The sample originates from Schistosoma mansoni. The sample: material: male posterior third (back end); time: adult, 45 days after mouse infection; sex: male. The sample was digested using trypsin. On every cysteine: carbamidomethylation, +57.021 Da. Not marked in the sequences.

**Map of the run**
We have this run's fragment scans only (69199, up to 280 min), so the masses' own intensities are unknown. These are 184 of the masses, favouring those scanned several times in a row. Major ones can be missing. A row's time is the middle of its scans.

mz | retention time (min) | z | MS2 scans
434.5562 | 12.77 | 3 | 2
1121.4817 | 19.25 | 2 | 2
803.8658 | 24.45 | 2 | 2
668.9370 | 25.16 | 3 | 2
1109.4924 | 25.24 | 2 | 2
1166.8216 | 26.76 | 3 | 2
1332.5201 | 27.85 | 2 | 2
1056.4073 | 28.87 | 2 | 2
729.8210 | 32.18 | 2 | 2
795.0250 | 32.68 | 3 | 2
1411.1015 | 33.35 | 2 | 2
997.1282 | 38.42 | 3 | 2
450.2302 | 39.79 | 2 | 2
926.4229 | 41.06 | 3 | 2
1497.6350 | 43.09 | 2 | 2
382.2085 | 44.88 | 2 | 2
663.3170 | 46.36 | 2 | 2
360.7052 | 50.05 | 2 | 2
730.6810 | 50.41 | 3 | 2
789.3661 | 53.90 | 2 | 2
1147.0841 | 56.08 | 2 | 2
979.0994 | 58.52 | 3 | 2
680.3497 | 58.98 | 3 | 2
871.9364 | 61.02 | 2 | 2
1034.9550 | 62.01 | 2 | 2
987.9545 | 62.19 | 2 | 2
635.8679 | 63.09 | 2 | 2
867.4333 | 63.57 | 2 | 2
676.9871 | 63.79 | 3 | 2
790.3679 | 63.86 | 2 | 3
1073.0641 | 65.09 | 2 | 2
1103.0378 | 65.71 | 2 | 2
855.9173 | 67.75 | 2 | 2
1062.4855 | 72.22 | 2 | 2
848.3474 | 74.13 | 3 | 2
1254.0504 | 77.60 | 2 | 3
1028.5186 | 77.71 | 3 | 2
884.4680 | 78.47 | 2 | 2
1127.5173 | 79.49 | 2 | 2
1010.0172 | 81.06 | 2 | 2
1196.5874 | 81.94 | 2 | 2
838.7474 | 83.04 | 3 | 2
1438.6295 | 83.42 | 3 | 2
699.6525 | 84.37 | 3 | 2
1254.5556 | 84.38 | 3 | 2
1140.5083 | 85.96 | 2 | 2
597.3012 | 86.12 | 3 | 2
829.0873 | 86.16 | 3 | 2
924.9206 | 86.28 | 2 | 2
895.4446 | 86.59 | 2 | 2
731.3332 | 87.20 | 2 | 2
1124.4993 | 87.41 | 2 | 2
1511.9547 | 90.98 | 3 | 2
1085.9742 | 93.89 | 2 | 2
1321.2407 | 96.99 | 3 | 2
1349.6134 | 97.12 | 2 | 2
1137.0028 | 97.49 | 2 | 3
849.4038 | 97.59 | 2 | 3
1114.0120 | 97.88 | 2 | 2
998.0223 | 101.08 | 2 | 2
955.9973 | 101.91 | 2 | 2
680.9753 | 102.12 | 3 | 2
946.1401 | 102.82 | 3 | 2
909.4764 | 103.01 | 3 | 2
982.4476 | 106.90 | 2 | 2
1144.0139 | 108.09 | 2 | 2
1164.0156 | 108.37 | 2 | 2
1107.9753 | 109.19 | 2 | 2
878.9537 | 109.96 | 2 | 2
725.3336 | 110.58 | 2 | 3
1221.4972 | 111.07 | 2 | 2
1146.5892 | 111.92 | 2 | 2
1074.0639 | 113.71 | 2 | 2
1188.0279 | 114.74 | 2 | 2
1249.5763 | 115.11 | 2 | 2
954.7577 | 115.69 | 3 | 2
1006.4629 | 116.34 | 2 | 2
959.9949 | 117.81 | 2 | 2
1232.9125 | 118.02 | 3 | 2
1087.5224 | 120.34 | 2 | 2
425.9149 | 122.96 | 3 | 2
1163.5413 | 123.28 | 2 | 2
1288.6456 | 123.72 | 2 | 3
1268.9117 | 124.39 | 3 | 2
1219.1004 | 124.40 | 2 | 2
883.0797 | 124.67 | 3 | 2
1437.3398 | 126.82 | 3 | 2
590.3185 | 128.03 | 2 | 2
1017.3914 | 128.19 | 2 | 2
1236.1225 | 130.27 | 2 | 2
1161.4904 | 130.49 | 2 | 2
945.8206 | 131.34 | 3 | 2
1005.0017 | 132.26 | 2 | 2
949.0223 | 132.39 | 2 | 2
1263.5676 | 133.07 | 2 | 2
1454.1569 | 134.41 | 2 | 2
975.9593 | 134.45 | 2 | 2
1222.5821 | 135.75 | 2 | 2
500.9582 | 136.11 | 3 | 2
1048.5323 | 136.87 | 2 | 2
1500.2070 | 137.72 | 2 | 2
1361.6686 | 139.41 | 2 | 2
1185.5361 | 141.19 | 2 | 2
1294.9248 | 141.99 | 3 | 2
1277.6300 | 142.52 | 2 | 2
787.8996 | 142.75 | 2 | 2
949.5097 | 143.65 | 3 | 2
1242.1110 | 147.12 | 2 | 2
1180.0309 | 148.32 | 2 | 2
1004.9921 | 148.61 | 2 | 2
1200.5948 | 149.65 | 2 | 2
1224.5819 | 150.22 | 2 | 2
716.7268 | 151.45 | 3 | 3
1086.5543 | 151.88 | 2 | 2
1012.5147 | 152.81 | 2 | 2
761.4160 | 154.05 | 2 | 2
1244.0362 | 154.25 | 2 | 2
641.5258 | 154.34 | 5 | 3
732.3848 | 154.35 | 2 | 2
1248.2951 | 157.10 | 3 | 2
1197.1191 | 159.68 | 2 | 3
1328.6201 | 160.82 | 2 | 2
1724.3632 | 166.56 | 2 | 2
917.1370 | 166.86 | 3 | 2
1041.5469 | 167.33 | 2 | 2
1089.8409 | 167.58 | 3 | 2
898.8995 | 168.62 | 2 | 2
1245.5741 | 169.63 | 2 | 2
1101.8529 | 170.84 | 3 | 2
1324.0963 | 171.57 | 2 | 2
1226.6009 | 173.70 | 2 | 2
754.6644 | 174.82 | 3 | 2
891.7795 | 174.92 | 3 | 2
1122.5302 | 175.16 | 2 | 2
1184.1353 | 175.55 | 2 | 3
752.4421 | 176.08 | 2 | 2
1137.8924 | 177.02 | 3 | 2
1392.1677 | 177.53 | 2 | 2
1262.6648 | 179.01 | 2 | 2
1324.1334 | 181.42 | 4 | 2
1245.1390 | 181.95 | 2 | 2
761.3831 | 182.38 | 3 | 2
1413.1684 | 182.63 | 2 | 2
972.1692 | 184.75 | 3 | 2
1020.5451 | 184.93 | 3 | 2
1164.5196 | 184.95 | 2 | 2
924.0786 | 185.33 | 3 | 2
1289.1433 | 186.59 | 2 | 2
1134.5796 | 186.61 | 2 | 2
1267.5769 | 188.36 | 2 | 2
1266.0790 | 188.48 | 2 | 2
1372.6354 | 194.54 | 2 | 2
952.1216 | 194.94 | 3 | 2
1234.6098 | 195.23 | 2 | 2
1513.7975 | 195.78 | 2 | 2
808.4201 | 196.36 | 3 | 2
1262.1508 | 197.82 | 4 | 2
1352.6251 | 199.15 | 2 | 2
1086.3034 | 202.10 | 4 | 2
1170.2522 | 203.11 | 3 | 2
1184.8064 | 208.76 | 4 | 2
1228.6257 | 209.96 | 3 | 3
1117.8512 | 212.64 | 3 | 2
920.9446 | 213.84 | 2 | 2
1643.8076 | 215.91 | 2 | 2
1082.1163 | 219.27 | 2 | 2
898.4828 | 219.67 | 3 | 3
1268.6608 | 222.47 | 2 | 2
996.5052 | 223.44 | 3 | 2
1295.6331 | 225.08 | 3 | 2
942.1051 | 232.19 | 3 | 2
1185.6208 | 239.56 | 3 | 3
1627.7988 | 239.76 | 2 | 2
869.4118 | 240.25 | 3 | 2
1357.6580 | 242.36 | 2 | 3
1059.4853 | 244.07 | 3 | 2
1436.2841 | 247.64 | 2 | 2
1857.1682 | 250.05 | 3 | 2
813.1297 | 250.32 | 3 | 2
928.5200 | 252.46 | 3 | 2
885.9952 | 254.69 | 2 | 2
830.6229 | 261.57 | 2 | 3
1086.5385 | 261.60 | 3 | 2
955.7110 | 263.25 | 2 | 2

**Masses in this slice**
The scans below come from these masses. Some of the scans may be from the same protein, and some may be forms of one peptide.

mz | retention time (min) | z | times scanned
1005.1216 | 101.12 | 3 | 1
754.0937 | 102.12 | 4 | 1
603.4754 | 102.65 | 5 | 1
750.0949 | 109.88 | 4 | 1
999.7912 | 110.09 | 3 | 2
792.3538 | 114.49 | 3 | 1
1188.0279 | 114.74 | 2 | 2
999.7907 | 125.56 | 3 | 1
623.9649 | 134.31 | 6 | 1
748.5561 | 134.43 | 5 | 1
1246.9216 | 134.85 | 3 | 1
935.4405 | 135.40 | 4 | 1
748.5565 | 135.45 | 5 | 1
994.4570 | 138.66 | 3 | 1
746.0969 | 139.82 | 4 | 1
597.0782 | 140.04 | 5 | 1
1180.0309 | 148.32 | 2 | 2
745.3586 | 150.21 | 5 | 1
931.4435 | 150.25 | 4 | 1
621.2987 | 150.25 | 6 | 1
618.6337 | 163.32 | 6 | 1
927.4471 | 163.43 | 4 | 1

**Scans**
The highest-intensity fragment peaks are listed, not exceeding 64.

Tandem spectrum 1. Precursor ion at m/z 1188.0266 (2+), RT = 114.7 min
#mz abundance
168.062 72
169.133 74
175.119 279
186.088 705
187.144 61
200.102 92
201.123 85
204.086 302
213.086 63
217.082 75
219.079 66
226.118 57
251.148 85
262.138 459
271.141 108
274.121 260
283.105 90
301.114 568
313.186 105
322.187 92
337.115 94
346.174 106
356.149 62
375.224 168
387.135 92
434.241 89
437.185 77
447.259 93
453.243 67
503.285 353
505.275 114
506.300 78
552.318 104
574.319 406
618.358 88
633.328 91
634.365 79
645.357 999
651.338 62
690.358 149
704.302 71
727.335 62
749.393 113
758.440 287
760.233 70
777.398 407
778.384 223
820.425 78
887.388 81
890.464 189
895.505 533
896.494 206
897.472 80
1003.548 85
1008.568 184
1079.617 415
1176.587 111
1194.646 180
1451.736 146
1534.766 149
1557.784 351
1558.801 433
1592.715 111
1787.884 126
Assignment: NADMSEEM(+15.99)QEDAIHIAAGAIDK 80%; else NADM(+15.99)SEEMQEDAIHIAAGAIDK 15%
Positional isomers that this scan does not fully resolve.
Source protein: Dynein light chain (DLC, Q94758)
Interpreted peaks for the first candidate:
186.088 → b2
200.102 → int AAG
217.082 → int SE
219.079 → int MS
251.148 → int IH
262.138 → y2
271.141 → int AAGA
283.105 → b3-H2O
301.114 → b3
313.186 → int IAAG
322.187 → int AIH
375.224 → y3
503.285 → y5
574.319 → y6
645.357 → y7
758.440 → y8
760.233 → b7-NH3
895.505 → y9
1008.568 → y10
1079.617 → y11
1194.646 → y12
1451.736 → y14

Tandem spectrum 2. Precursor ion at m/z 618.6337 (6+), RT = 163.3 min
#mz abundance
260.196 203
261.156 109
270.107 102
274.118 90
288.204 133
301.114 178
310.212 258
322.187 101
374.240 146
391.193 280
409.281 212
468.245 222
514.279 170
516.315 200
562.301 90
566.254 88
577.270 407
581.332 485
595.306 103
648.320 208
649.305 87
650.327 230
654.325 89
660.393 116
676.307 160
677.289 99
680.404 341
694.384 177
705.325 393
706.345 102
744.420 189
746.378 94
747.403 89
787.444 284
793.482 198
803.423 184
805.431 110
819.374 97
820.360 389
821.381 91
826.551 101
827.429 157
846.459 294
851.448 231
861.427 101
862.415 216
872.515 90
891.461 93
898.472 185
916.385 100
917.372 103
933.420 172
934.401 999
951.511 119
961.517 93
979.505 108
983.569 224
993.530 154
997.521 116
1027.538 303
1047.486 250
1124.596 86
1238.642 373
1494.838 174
Assignment: NADMSEEMQEDAIHIAAGAIDKHDLEKDIAANIK 90%
Source protein: Dynein light chain (DLC, Q94758)
Interpreted peaks:
260.196 → y2
301.114 → b3
374.240 → y3
516.315 → y5
744.420 → y7
805.431 → y14²⁺
872.515 → y8
961.517 → y18²⁺
983.569 → y9-H2O
1494.838 → y13

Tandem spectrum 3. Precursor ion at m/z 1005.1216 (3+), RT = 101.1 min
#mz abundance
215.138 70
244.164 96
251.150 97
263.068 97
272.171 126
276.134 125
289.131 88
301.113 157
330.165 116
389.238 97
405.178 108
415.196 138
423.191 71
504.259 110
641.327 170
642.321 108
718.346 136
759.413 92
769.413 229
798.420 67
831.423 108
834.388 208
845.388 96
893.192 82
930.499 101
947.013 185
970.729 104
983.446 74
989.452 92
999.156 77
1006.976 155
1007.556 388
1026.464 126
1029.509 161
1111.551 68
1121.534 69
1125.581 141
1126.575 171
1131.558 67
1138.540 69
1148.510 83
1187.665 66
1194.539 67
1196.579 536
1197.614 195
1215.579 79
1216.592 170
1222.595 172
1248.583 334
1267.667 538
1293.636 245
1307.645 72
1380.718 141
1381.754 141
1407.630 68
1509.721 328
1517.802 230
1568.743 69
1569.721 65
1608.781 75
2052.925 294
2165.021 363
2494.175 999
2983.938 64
Assignment: NADM(+15.99)SEEM(+15.99)QEDAIHIAAGAIDKHDLEK 90%
Source protein: Dynein light chain (DLC, Q94758)
Interpreted peaks:
301.113 → b3
389.238 → y3
504.259 → y4
641.327 → y5
759.413 → y14²⁺
769.413 → y6
1125.581 → y10
1126.575 → y10 iso1
1267.667 → y12
1517.802 → y14

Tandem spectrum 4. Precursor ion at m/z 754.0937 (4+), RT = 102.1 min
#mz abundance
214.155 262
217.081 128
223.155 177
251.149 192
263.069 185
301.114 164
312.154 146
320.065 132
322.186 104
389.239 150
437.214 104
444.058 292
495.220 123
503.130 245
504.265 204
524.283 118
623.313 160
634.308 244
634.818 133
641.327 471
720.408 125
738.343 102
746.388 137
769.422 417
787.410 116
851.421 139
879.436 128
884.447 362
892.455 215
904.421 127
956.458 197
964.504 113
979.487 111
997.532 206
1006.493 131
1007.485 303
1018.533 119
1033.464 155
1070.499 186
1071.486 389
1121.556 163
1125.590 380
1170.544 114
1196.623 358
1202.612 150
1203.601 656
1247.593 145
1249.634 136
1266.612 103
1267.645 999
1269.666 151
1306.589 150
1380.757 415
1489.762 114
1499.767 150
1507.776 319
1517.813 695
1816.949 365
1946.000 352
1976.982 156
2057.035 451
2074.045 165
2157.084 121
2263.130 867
The same neutral mass as scan 3, at another charge. The peaks in common include scan 3's b3, y3, y4, y5, y6, y10, y12 and y14.
Assignment: NADM(+15.99)SEEM(+15.99)QEDAIHIAAGAIDKHDLEK 99%
Source protein: Dynein light chain (DLC, Q94758)
Interpreted peaks:
217.081 → int SE
223.155 → int IH-CO
251.149 → int IH
263.069 → int DM(+15.99)
301.114 → b3
322.186 → int AIH
389.239 → y3
437.214 → int DAIH
495.220 → int HDLE
504.265 → y4
623.313 → y5-H2O
641.327 → y5
769.422 → y6
884.447 → y7
964.504 → y18-H2O²⁺
997.532 → y8
1125.590 → y10
1196.623 → y11
1249.634 → y12-H2O
1267.645 → y12
1380.757 → y13
1517.813 → y14
1816.949 → y17
1946.000 → y18
2057.035 → y19-NH3
2074.045 → y19
2157.084 → y20-CH4SO

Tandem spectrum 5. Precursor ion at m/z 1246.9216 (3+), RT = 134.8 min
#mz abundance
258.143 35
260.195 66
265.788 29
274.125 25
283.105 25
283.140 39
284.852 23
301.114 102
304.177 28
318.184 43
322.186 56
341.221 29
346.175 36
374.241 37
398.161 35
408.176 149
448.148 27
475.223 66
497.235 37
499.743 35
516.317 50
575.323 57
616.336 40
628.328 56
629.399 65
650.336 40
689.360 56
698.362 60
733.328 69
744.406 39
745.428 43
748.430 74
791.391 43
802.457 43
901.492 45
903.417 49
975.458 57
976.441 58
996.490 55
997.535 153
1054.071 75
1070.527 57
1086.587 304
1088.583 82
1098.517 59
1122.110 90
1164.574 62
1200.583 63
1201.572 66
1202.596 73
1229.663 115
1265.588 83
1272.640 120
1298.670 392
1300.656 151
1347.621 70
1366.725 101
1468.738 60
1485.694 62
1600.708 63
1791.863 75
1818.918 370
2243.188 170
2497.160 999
Relative to scan 2, the neutral mass is about 31.98 Da heavier. Recurring here: scan 2's b3, y2, y3 and y5.
Assignment: NADM(+15.99)SEEM(+15.99)QEDAIHIAAGAIDKHDLEKDIAANIK 90%
Source protein: Dynein light chain (DLC, Q94758)
Interpreted peaks:
260.195 → y2
283.105 → b3-H2O
301.114 → b3
374.241 → y3
448.148 → b4
516.317 → y5
629.399 → y6
1122.110 → y21²⁺
1229.663 → y11
1366.725 → y12
2243.188 → y21

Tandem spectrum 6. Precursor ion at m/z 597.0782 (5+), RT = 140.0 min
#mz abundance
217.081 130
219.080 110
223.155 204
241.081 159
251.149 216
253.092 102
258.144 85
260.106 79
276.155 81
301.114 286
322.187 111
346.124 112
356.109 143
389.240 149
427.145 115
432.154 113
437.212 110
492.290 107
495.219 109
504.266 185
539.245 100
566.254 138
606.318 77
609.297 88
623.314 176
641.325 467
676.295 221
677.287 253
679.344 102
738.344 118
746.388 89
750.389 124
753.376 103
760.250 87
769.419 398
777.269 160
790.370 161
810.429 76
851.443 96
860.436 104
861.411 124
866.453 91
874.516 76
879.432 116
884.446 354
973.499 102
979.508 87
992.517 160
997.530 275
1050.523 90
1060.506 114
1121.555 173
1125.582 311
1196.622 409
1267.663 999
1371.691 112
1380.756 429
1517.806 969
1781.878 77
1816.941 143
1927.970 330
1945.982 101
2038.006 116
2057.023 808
Relative to scan 3, the neutral mass is about 31.99 Da lighter. Recurring here: scan 3's b3, y3, y4, y5, y6, y10, y12 and y14.
Assignment: NADMSEEMQEDAIHIAAGAIDKHDLEK 99%
Source protein: Dynein light chain (DLC, Q94758)
Interpreted peaks:
217.081 → int SE
219.080 → int MS
223.155 → int IH-CO
251.149 → int IH
253.092 → int HD
258.144 → y2-H2O
260.106 → int MQ
276.155 → y2
301.114 → b3
322.187 → int AIH
346.124 → int SEE
389.240 → y3
432.154 → b4
437.212 → int DAIH
495.219 → int HDLE
504.266 → y4
606.318 → y17³⁺
623.314 → y5-H2O
641.325 → y5
760.250 → b7-NH3
769.419 → y6
777.269 → b7
884.446 → y7
973.499 → y18²⁺
997.530 → y8
1125.582 → y10
1196.622 → y11
1267.663 → y12
1380.756 → y13
1517.806 → y14
1816.941 → y17
1927.970 → y18-H2O
1945.982 → y18
2057.023 → y19-NH3

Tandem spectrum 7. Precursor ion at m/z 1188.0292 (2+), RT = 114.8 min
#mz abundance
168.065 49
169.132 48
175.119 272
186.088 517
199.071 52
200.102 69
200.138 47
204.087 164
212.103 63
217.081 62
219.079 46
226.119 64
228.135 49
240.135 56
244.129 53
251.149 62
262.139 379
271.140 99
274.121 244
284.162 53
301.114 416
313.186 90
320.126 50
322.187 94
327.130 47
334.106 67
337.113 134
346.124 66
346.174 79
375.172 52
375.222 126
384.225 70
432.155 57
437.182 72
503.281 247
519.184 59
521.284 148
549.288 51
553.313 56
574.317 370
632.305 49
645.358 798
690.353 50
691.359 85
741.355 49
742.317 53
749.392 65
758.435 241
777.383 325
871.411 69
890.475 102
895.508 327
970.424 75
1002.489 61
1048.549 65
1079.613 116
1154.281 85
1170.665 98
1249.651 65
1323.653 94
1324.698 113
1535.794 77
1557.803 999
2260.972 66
Assignment: NADMSEEM(+15.99)QEDAIHIAAGAIDK 99%
Source protein: Dynein light chain (DLC, Q94758)
Interpreted peaks:
186.088 → b2
199.071 → int SE-H2O
200.102 → int AAG
217.081 → int SE
219.079 → int MS
244.129 → y2-H2O
251.149 → int IH
262.139 → y2
271.140 → int AAGA
301.114 → b3
313.186 → int IAAG
322.187 → int AIH
334.106 → int DMS
346.124 → int SEE
375.222 → y3
432.155 → b4
503.281 → y5
519.184 → b5
574.317 → y6
645.358 → y7
758.435 → y8
895.508 → y9
1079.613 → y11
2260.972 → y21

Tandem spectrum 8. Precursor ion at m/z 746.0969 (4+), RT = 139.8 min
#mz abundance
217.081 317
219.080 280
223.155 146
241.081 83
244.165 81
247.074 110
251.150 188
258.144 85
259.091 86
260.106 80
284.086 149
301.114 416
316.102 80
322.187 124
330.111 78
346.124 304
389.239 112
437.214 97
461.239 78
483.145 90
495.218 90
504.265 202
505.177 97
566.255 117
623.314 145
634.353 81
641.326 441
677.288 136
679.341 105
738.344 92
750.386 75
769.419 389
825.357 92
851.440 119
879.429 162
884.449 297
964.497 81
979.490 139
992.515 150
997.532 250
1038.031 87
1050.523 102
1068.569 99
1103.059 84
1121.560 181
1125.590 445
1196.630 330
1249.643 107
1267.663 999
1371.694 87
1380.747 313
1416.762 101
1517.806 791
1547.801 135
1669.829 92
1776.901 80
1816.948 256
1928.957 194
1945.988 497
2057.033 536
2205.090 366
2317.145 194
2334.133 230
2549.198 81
Same neutral mass as scan 6, at another charge and at about the same time. Recurring here: scan 6's y8, y10, y11, y12, y13, y14, y17 and y18.
Assignment: NADMSEEMQEDAIHIAAGAIDKHDLEK 99%
Source protein: Dynein light chain (DLC, Q94758)
Interpreted peaks:
217.081 → int SE
219.080 → int MS
223.155 → int IH-CO
241.081 → int EE-H2O
247.074 → int DM
251.150 → int IH
258.144 → y2-H2O
259.091 → int EE
260.106 → int MQ
284.086 → b3-NH3
301.114 → b3
322.187 → int AIH
346.124 → int SEE
389.239 → y3
437.214 → int DAIH
495.218 → int HDLE
504.265 → y4
623.314 → y5-H2O
641.326 → y5
769.419 → y6
884.449 → y7
964.497 → y18-H2O²⁺
997.532 → y8
1068.569 → y9
1103.059 → y20²⁺
1125.590 → y10
1196.630 → y11
1249.643 → y12-H2O
1267.663 → y12
1380.747 → y13
1517.806 → y14
1816.948 → y17
1928.957 → y18-NH3
1945.988 → y18
2057.033 → y19-NH3
2205.090 → y20
2334.133 → y21

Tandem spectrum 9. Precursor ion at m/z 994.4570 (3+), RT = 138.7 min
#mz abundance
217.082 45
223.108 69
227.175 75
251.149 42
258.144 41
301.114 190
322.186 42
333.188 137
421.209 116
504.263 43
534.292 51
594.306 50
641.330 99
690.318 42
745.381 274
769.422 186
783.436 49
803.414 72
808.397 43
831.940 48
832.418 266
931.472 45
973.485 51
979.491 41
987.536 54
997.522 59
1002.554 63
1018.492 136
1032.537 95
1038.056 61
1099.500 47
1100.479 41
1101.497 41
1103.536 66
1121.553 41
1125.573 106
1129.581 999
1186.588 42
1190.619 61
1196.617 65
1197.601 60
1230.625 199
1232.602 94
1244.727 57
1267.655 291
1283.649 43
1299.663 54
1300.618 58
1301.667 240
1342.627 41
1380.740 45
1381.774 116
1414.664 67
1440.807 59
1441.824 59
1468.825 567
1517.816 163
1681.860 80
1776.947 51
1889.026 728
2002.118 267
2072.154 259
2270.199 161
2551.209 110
Same neutral mass as scan 6, at another charge. Shared peaks include that scan's y6, y8, y10, y11, y12, y13, y14 and y18²⁺.
Assignment: NADMSEEMQEDAIHIAAGAIDKHDLEK 90%
Source protein: Dynein light chain (DLC, Q94758)
Interpreted peaks:
258.144 → y2-H2O
301.114 → b3
504.263 → y4
641.330 → y5
769.422 → y6
973.485 → y18²⁺
997.522 → y8
1125.573 → y10
1196.617 → y11
1267.655 → y12
1380.740 → y13
1517.816 → y14

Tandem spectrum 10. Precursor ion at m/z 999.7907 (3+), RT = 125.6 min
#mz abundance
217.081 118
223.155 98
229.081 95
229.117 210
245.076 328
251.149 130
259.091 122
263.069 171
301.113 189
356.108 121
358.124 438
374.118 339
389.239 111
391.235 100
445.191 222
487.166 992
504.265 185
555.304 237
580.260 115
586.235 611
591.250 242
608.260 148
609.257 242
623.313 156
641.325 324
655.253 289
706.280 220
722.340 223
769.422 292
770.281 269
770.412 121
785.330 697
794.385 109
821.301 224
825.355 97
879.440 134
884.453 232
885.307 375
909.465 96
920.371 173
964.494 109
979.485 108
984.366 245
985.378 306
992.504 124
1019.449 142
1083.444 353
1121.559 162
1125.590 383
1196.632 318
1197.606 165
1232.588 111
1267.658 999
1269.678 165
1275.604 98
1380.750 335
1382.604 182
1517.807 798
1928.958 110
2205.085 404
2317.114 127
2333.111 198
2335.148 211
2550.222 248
Relative to scan 3, this peptide measures about 15.99 Da lighter. The peaks in common include that scan's b3, y3, y4, y5, y6, y10, y12 and y14.
Assignment: NADM(+15.99)SEEMQEDAIHIAAGAIDKHDLEK 90%; else NADMSEEM(+15.99)QEDAIHIAAGAIDKHDLEK 5%
Positional isomers that this scan does not fully resolve.
Source protein: Dynein light chain (DLC, Q94758)
Interpreted peaks for the first candidate:
301.113 → b3
389.239 → y3
504.265 → y4
623.313 → y5-H2O
641.325 → y5
769.422 → y6
884.453 → y7
964.494 → y18-H2O²⁺
1125.590 → y10
1196.632 → y11
1267.658 → y12
1275.604 → y23²⁺
1380.750 → y13
1517.807 → y14
1928.958 → y18-NH3
2205.085 → y20
2317.114 → y21-NH3
2550.222 → y23

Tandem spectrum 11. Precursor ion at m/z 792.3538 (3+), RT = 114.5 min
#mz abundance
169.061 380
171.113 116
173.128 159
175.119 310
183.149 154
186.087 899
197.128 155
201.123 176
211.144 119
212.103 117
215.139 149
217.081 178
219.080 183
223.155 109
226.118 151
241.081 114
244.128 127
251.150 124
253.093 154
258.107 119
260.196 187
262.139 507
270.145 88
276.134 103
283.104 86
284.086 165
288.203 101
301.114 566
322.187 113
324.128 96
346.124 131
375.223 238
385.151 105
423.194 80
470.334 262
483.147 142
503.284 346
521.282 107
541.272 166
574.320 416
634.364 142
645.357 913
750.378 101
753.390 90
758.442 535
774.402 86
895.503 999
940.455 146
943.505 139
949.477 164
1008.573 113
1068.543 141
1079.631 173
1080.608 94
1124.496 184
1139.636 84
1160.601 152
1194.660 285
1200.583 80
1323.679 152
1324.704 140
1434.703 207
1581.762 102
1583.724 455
The same neutral mass as scan 7, at another charge and at about the same time. The peaks in common include that scan's y2, y3, y5, y6, y7, y8, y9 and y11.
Assignment: NADMSEEM(+15.99)QEDAIHIAAGAIDK 75%; else NADM(+15.99)SEEMQEDAIHIAAGAIDK 25%
Positional isomers that this scan does not fully resolve.
Source protein: Dynein light chain (DLC, Q94758)
Interpreted peaks for the first candidate:
169.061 → b2-NH3
186.087 → b2
217.081 → int SE
219.080 → int MS
223.155 → int IH-CO
244.128 → y2-H2O
251.150 → int IH
258.107 → int QE
262.139 → y2
283.104 → b3-H2O
284.086 → b3-NH3
301.114 → b3
322.187 → int AIH
346.124 → int SEE
375.223 → y3
503.284 → y5
574.320 → y6
645.357 → y7
758.442 → y8
895.503 → y9
1008.573 → y10
1079.631 → y11
1194.660 → y12
1323.679 → y13
1434.703 → y14-NH3
1581.762 → y15-NH3

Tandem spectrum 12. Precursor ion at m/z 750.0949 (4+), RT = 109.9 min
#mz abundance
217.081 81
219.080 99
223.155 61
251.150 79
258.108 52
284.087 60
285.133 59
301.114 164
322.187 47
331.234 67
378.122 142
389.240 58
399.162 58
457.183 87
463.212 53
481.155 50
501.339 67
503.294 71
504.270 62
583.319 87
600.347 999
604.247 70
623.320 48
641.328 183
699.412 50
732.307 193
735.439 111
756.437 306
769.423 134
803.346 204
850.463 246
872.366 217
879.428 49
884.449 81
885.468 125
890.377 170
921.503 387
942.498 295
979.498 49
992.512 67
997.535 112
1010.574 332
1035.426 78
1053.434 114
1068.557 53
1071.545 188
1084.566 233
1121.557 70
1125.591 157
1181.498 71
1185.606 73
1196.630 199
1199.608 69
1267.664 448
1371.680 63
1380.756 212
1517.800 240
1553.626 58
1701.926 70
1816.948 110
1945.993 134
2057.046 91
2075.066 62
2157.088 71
The same neutral mass as scan 10, in a different charge state, but 16 min earlier. A modification may sit on another residue here, which would move the fragments between the two sites. Shared peaks include that scan's y5, y6, y7, y10, y11, y12, y13 and y14.
Assignment: NADMSEEM(+15.99)QEDAIHIAAGAIDKHDLEK 60%; else NADM(+15.99)SEEMQEDAIHIAAGAIDKHDLEK 40%
Positional isomers that this scan does not fully resolve.
Source protein: Dynein light chain (DLC, Q94758)
Interpreted peaks for the first candidate:
284.087 → b3-NH3
301.114 → b3
322.187 → int AIH
389.240 → y3
504.270 → y4
623.320 → y5-H2O
641.328 → y5
769.423 → y6
884.449 → y7
997.535 → y8
1068.557 → y9
1125.591 → y10
1196.630 → y11
1267.664 → y12
1380.756 → y13
1517.800 → y14
1553.626 → b14-CH4SO
1701.926 → y16
1816.948 → y17
1945.993 → y18
2057.046 → y19-NH3
2157.088 → y20-CH4SO

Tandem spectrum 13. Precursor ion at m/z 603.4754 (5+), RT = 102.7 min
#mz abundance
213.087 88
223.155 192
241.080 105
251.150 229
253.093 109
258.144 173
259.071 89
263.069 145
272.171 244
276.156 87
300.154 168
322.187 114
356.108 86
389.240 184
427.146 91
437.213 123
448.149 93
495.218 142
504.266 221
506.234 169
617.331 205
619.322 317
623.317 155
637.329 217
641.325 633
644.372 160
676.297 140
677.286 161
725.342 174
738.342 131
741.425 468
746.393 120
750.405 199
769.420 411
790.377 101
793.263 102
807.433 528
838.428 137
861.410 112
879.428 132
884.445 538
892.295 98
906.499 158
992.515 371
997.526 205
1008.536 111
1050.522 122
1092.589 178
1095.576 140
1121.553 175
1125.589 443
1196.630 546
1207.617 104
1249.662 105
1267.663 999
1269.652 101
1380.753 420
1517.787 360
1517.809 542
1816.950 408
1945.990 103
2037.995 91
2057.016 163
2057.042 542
The same neutral mass as scan 3, in a different charge state, but 2 min later. Recurring here: scan 3's y3, y4, y5, y6, y10, y12 and y14.
Assignment: NADM(+15.99)SEEM(+15.99)QEDAIHIAAGAIDKHDLEK 99%
Source protein: Dynein light chain (DLC, Q94758)
Interpreted peaks:
223.155 → int IH-CO
251.150 → int IH
253.093 → int HD
258.144 → y2-H2O
263.069 → int DM(+15.99)
276.156 → y2
300.154 → int DAI
322.187 → int AIH
389.240 → y3
437.213 → int DAIH
448.149 → b4
495.218 → int HDLE
504.266 → y4
623.317 → y5-H2O
641.325 → y5
750.405 → y14-H2O²⁺
769.420 → y6
793.263 → b7
807.433 → y15-NH3²⁺
884.445 → y7
997.526 → y8
1125.589 → y10
1196.630 → y11
1249.662 → y12-H2O
1267.663 → y12
1380.753 → y13
1517.809 → y14
1816.950 → y17
1945.990 → y18
2057.042 → y19-NH3

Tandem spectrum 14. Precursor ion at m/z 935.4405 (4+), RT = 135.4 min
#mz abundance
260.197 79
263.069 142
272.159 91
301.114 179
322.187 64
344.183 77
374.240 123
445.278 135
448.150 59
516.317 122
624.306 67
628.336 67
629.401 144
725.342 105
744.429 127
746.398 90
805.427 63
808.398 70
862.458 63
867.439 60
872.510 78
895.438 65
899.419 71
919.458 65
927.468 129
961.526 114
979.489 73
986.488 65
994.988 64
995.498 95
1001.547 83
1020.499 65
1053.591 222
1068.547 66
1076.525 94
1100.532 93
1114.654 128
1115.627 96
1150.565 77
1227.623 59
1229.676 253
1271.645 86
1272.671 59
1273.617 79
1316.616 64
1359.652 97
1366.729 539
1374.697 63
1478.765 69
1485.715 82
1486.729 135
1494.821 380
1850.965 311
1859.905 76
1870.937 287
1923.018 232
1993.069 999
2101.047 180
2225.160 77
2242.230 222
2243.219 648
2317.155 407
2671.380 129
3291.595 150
Same neutral mass as scan 5, at another charge. Shared peaks include that scan's b4, y2, y3, y5, y6, y11, y12 and y21.
Assignment: NADM(+15.99)SEEM(+15.99)QEDAIHIAAGAIDKHDLEKDIAANIK 99%
Source protein: Dynein light chain (DLC, Q94758)
Interpreted peaks:
260.197 → y2
263.069 → int DM(+15.99)
301.114 → b3
322.187 → int AIH
374.240 → y3
445.278 → y4
448.150 → b4
516.317 → y5
629.401 → y6
744.429 → y7
805.427 → y14²⁺
872.510 → y8
961.526 → y18²⁺
1001.547 → y9
1053.591 → y20²⁺
1114.654 → y10
1229.676 → y11
1366.729 → y12
1494.821 → y13
1850.965 → y17
1993.069 → y19
2225.160 → y21-H2O
2243.219 → y21
2671.380 → y25
3291.595 → y30

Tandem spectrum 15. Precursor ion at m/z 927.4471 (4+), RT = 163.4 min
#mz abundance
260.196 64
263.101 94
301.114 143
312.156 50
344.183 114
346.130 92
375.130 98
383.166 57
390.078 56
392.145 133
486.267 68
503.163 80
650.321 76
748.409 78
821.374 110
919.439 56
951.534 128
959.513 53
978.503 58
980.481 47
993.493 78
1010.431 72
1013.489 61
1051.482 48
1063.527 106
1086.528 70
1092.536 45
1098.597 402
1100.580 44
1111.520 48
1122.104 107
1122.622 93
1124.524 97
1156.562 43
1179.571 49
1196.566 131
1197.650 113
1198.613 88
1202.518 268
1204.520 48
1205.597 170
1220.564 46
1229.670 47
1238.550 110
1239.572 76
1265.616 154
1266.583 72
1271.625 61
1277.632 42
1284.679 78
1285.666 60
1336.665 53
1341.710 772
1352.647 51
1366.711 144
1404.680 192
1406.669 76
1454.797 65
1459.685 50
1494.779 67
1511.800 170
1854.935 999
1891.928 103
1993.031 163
Against scan 14, the neutral mass is about 31.97 Da lighter. Shared peaks include scan 14's b3, y2, y11 and y12.
Assignment: NADMSEEMQEDAIHIAAGAIDKHDLEKDIAANIK 60%
Source protein: Dynein light chain (DLC, Q94758), if the peptide is right
Interpreted peaks:
260.196 → y2
301.114 → b3
748.409 → y21³⁺
1063.527 → y29³⁺
1092.536 → y30³⁺
1122.104 → y21²⁺
1229.670 → y11
1239.572 → b23²⁺
1366.711 → y12

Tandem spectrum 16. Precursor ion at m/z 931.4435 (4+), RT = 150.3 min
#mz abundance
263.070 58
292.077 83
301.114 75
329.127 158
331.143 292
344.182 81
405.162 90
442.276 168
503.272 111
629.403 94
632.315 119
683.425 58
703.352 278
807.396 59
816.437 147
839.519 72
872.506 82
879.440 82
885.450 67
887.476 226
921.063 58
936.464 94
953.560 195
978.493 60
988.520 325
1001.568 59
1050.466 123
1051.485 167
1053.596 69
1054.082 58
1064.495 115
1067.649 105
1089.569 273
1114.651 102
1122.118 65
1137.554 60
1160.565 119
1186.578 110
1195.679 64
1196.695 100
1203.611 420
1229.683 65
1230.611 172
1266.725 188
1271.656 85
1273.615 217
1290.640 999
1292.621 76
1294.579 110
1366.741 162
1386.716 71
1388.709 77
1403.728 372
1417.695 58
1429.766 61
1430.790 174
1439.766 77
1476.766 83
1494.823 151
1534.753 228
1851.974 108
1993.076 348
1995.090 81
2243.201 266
Assignment: NADMSEEM(+15.99)QEDAIHIAAGAIDKHDLEKDIAANIK 50%; else NADM(+15.99)SEEMQEDAIHIAAGAIDKHDLEKDIAANIK 40%
Positional isomers that this scan does not fully resolve.
Source protein: Dynein light chain (DLC, Q94758)
Interpreted peaks for the first candidate:
301.114 → b3
629.403 → y6
872.506 → y8
988.520 → y19-NH3²⁺
1001.568 → y9
1053.596 → y20²⁺
1114.651 → y10
1122.118 → y21²⁺
1229.683 → y11
1366.741 → y12
1494.823 → y13
1993.076 → y19
2243.201 → y21

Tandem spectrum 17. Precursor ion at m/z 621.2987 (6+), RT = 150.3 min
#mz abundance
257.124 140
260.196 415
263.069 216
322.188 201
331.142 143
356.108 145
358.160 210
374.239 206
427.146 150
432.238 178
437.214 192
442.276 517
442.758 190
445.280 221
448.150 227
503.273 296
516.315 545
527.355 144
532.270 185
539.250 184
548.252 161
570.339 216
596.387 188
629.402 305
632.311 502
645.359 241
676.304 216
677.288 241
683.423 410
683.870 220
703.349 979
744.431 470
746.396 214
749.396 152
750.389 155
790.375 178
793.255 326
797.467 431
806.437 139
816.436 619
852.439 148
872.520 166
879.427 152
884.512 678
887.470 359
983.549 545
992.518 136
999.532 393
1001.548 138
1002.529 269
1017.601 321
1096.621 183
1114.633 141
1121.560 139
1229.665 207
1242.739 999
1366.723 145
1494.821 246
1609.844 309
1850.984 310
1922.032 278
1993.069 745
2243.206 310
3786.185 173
Compared with scan 14, the neutral mass is about 15.98 Da lighter. The peaks in common include scan 14's y9, y10, y11, y12, y13, y17, y19 and y21.
Assignment: NADM(+15.99)SEEMQEDAIHIAAGAIDKHDLEKDIAANIK 98%
Source protein: Dynein light chain (DLC, Q94758)
Interpreted peaks:
257.124 → int AAN
260.196 → y2
322.188 → int AIH
358.160 → int DLE
374.239 → y3
437.214 → int DAIH
445.280 → y4
448.150 → b4
516.315 → y5
629.402 → y6
683.870 → y12²⁺
744.431 → y7
793.255 → b7
872.520 → y8
983.549 → y9-H2O
1001.548 → y9
1096.621 → y10-H2O
1114.633 → y10
1229.665 → y11
1366.723 → y12
1494.821 → y13
1609.844 → y14
1850.984 → y17
1922.032 → y18
1993.069 → y19
2243.206 → y21

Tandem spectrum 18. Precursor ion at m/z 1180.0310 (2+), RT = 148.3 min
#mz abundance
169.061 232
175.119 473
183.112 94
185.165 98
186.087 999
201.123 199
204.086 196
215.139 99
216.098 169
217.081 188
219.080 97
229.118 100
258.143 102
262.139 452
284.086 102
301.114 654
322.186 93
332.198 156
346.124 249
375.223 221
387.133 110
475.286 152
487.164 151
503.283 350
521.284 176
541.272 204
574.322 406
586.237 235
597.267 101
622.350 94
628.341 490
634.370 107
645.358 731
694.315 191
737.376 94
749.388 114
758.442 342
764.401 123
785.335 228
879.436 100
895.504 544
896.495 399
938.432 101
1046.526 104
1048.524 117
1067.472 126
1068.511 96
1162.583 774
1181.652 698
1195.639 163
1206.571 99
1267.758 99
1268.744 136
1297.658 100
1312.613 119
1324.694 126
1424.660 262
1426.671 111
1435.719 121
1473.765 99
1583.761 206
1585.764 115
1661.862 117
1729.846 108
Relative to scan 7, this peptide measures about 16.00 Da lighter. Recurring here: scan 7's b3, y2, y3, y5, y6, y7, y8 and y9.
Assignment: NADMSEEMQEDAIHIAAGAIDK 90%
Source protein: Dynein light chain (DLC, Q94758)
Interpreted peaks:
169.061 → b2-NH3
186.087 → b2
262.139 → y2
284.086 → b3-NH3
301.114 → b3
322.186 → int AIH
346.124 → int SEE
375.223 → y3
503.283 → y5
574.322 → y6
628.341 → y7-NH3
645.358 → y7
758.442 → y8
895.504 → y9

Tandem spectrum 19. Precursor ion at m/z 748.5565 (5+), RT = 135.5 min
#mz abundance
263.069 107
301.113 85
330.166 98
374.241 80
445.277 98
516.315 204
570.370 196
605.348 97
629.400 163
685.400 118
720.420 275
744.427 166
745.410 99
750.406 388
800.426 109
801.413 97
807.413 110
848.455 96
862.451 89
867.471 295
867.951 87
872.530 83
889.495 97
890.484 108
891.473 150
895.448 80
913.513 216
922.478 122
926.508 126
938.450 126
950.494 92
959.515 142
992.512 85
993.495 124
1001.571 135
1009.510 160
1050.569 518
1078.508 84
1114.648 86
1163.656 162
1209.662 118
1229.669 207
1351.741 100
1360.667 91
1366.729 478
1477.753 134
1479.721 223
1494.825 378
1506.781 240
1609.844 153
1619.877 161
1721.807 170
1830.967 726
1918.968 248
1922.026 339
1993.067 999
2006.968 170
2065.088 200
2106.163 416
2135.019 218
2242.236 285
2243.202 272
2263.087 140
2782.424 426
The same neutral mass as scan 5, in a different charge state. The peaks in common include scan 5's b3, y3, y5, y6, y11, y12 and y21.
Assignment: NADM(+15.99)SEEM(+15.99)QEDAIHIAAGAIDKHDLEKDIAANIK 98%
Source protein: Dynein light chain (DLC, Q94758)
Interpreted peaks:
301.113 → b3
374.241 → y3
445.277 → y4
516.315 → y5
629.400 → y6
744.427 → y7
872.530 → y8
1001.571 → y9
1114.648 → y10
1229.669 → y11
1366.729 → y12
1494.825 → y13
1609.844 → y14
1922.026 → y18
1993.067 → y19
2106.163 → y20
2243.202 → y21
2782.424 → y26-NH3

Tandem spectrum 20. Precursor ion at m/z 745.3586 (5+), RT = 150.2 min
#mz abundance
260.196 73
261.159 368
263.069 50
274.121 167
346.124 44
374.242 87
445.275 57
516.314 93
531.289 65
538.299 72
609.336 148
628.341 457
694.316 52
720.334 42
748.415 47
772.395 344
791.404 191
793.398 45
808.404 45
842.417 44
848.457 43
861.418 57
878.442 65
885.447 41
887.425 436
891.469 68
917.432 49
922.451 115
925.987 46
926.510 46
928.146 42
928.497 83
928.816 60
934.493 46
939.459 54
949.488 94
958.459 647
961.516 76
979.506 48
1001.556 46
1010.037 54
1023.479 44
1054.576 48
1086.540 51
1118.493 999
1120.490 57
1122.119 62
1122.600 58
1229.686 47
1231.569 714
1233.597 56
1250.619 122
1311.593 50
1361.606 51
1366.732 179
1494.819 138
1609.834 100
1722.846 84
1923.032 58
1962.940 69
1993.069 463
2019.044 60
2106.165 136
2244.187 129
Assignment: NADM(+15.99)SEEMQEDAIHIAAGAIDKHDLEKDIAANIK 45%; else NADMSEEM(+15.99)QEDAIHIAAGAIDKHDLEKDIAANIK 40%
Positional isomers that this scan does not fully resolve.
Source protein: Dynein light chain (DLC, Q94758)
Interpreted peaks for the first candidate:
260.196 → y2
346.124 → int SEE
374.242 → y3
445.275 → y4
516.314 → y5
748.415 → y21³⁺
925.987 → y17²⁺
961.516 → y18²⁺
1001.556 → y9
1122.119 → y21²⁺
1229.686 → y11
1361.606 → b25²⁺
1366.732 → y12
1494.819 → y13
1609.834 → y14
1993.069 → y19
2106.165 → y20

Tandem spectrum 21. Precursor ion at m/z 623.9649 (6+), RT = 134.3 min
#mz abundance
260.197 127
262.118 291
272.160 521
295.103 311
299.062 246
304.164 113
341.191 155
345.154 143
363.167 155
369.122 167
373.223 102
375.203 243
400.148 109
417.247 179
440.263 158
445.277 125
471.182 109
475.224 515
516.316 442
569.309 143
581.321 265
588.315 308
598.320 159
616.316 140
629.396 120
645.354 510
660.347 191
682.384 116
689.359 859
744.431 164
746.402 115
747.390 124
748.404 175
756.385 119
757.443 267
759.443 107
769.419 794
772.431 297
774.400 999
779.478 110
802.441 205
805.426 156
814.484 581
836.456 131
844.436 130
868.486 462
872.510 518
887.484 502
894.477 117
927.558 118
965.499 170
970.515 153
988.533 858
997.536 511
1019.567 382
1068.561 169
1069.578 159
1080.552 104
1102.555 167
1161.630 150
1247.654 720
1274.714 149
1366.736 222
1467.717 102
The same neutral mass as scan 19, at another charge. Recurring here: scan 19's y4, y5, y6, y7 and y12.
Assignment: NADM(+15.99)SEEM(+15.99)QEDAIHIAAGAIDKHDLEKDIAANIK 90%
Source protein: Dynein light chain (DLC, Q94758)
Interpreted peaks:
260.197 → y2
445.277 → y4
471.182 → b5-CH4SO
516.316 → y5
629.396 → y6
744.431 → y7
748.404 → y21³⁺
805.426 → y14²⁺
872.510 → y8
988.533 → y19-NH3²⁺
1366.736 → y12

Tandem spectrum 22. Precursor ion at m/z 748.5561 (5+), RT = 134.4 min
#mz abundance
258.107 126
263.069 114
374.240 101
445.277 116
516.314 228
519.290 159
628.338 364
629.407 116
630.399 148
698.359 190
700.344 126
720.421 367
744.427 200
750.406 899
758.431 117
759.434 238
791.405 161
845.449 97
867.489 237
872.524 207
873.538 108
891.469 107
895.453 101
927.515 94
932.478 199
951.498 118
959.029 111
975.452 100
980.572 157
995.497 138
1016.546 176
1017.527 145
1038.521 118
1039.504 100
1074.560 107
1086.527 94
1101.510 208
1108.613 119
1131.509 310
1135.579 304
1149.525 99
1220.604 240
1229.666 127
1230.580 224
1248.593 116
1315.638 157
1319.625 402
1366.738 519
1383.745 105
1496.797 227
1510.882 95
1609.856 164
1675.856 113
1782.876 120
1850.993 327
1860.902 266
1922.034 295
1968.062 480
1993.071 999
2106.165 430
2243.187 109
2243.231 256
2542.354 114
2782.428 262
Same neutral mass as scan 5, at another charge and at about the same time. Recurring here: scan 5's y3, y5, y6, y11, y12 and y21.
Assignment: NADM(+15.99)SEEM(+15.99)QEDAIHIAAGAIDKHDLEKDIAANIK 90%
Source protein: Dynein light chain (DLC, Q94758)
Interpreted peaks:
374.240 → y3
445.277 → y4
516.314 → y5
629.407 → y6
744.427 → y7
872.524 → y8
1229.666 → y11
1366.738 → y12
1609.856 → y14
1850.993 → y17
1922.034 → y18
1993.071 → y19
2106.165 → y20
2243.231 → y21
2542.354 → y24
2782.428 → y26-NH3

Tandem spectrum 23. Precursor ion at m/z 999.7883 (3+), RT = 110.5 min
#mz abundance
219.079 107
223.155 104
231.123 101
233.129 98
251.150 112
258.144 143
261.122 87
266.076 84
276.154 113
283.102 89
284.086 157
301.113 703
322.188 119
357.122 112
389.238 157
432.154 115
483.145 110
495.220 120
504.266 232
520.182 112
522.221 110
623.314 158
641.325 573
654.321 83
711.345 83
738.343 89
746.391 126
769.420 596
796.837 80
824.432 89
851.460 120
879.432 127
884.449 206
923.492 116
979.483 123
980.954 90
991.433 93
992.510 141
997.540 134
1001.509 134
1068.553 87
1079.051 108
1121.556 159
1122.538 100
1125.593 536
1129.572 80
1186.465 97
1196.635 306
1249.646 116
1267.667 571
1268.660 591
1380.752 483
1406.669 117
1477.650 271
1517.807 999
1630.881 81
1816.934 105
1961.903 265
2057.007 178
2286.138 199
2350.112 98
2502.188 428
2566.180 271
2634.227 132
Same precursor as scan 10, but 15 min earlier. A modification may sit on another residue here, which would move the fragments between the two sites. Shared peaks include that scan's y5, y6, y7, y10, y11, y12, y13 and y14.
Assignment: NADMSEEM(+15.99)QEDAIHIAAGAIDKHDLEK 95%
Source protein: Dynein light chain (DLC, Q94758)
Interpreted peaks:
219.079 → int MS
223.155 → int IH-CO
251.150 → int IH
258.144 → y2-H2O
276.154 → y2
283.102 → b3-H2O
284.086 → b3-NH3
301.113 → b3
322.188 → int AIH
389.238 → y3
432.154 → b4
495.220 → int HDLE
504.266 → y4
623.314 → y5-H2O
641.325 → y5
769.420 → y6
851.460 → y16²⁺
884.449 → y7
997.540 → y8
1068.553 → y9
1125.593 → y10
1196.635 → y11
1249.646 → y12-H2O
1267.667 → y12
1268.660 → y12 iso1
1380.752 → y13
1406.669 → y25²⁺
1517.807 → y14
1630.881 → y15
1816.934 → y17
2057.007 → y19-NH3
2286.138 → y21-CH4SO
2350.112 → y21
2566.180 → y23

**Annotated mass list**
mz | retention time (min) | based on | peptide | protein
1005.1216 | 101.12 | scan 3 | NADM(+15.99)SEEM(+15.99)QEDAIHIAAGAIDKHDLEK | DLC
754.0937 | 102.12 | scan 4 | NADM(+15.99)SEEM(+15.99)QEDAIHIAAGAIDKHDLEK | DLC
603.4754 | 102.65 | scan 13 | NADM(+15.99)SEEM(+15.99)QEDAIHIAAGAIDKHDLEK | DLC
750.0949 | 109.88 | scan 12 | NADMSEEM(+15.99)QEDAIHIAAGAIDKHDLEK (site uncertain) | DLC
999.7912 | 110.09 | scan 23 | NADMSEEM(+15.99)QEDAIHIAAGAIDKHDLEK | DLC
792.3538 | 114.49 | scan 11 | NADMSEEM(+15.99)QEDAIHIAAGAIDK (site uncertain) | DLC
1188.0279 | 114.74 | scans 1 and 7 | NADMSEEM(+15.99)QEDAIHIAAGAIDK | DLC
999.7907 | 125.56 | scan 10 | NADM(+15.99)SEEMQEDAIHIAAGAIDKHDLEK (site uncertain) | DLC
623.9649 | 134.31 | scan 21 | NADM(+15.99)SEEM(+15.99)QEDAIHIAAGAIDKHDLEKDIAANIK | DLC
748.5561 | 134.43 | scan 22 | NADM(+15.99)SEEM(+15.99)QEDAIHIAAGAIDKHDLEKDIAANIK | DLC
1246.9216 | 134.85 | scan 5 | NADM(+15.99)SEEM(+15.99)QEDAIHIAAGAIDKHDLEKDIAANIK | DLC
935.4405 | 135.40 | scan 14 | NADM(+15.99)SEEM(+15.99)QEDAIHIAAGAIDKHDLEKDIAANIK | DLC
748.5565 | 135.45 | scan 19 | NADM(+15.99)SEEM(+15.99)QEDAIHIAAGAIDKHDLEKDIAANIK | DLC
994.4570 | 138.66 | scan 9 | NADMSEEMQEDAIHIAAGAIDKHDLEK | DLC
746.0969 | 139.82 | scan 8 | NADMSEEMQEDAIHIAAGAIDKHDLEK | DLC
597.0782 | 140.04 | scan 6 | NADMSEEMQEDAIHIAAGAIDKHDLEK | DLC
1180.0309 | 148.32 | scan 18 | NADMSEEMQEDAIHIAAGAIDK | DLC
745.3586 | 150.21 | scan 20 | NADM(+15.99)SEEMQEDAIHIAAGAIDKHDLEKDIAANIK (site uncertain) | DLC
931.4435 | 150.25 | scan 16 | NADMSEEM(+15.99)QEDAIHIAAGAIDKHDLEKDIAANIK (site uncertain) | DLC
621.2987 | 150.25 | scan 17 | NADM(+15.99)SEEMQEDAIHIAAGAIDKHDLEKDIAANIK | DLC
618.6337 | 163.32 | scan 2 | NADMSEEMQEDAIHIAAGAIDKHDLEKDIAANIK | DLC
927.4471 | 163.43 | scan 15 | NADMSEEMQEDAIHIAAGAIDKHDLEKDIAANIK (uncertain) | DLC, if the peptide is right

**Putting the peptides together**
- Scans 1, 2, 3, 4, 5, 6, 7, 8, 9, 10, 11, 12, 13, 14, 16, 17, 18, 19, 20, 21, 22 and 23: 3 peptides of Dynein light chain (DLC, Q94758). These scans cover residues 10-43 of its 89 residues. Scan 15 may belong here too.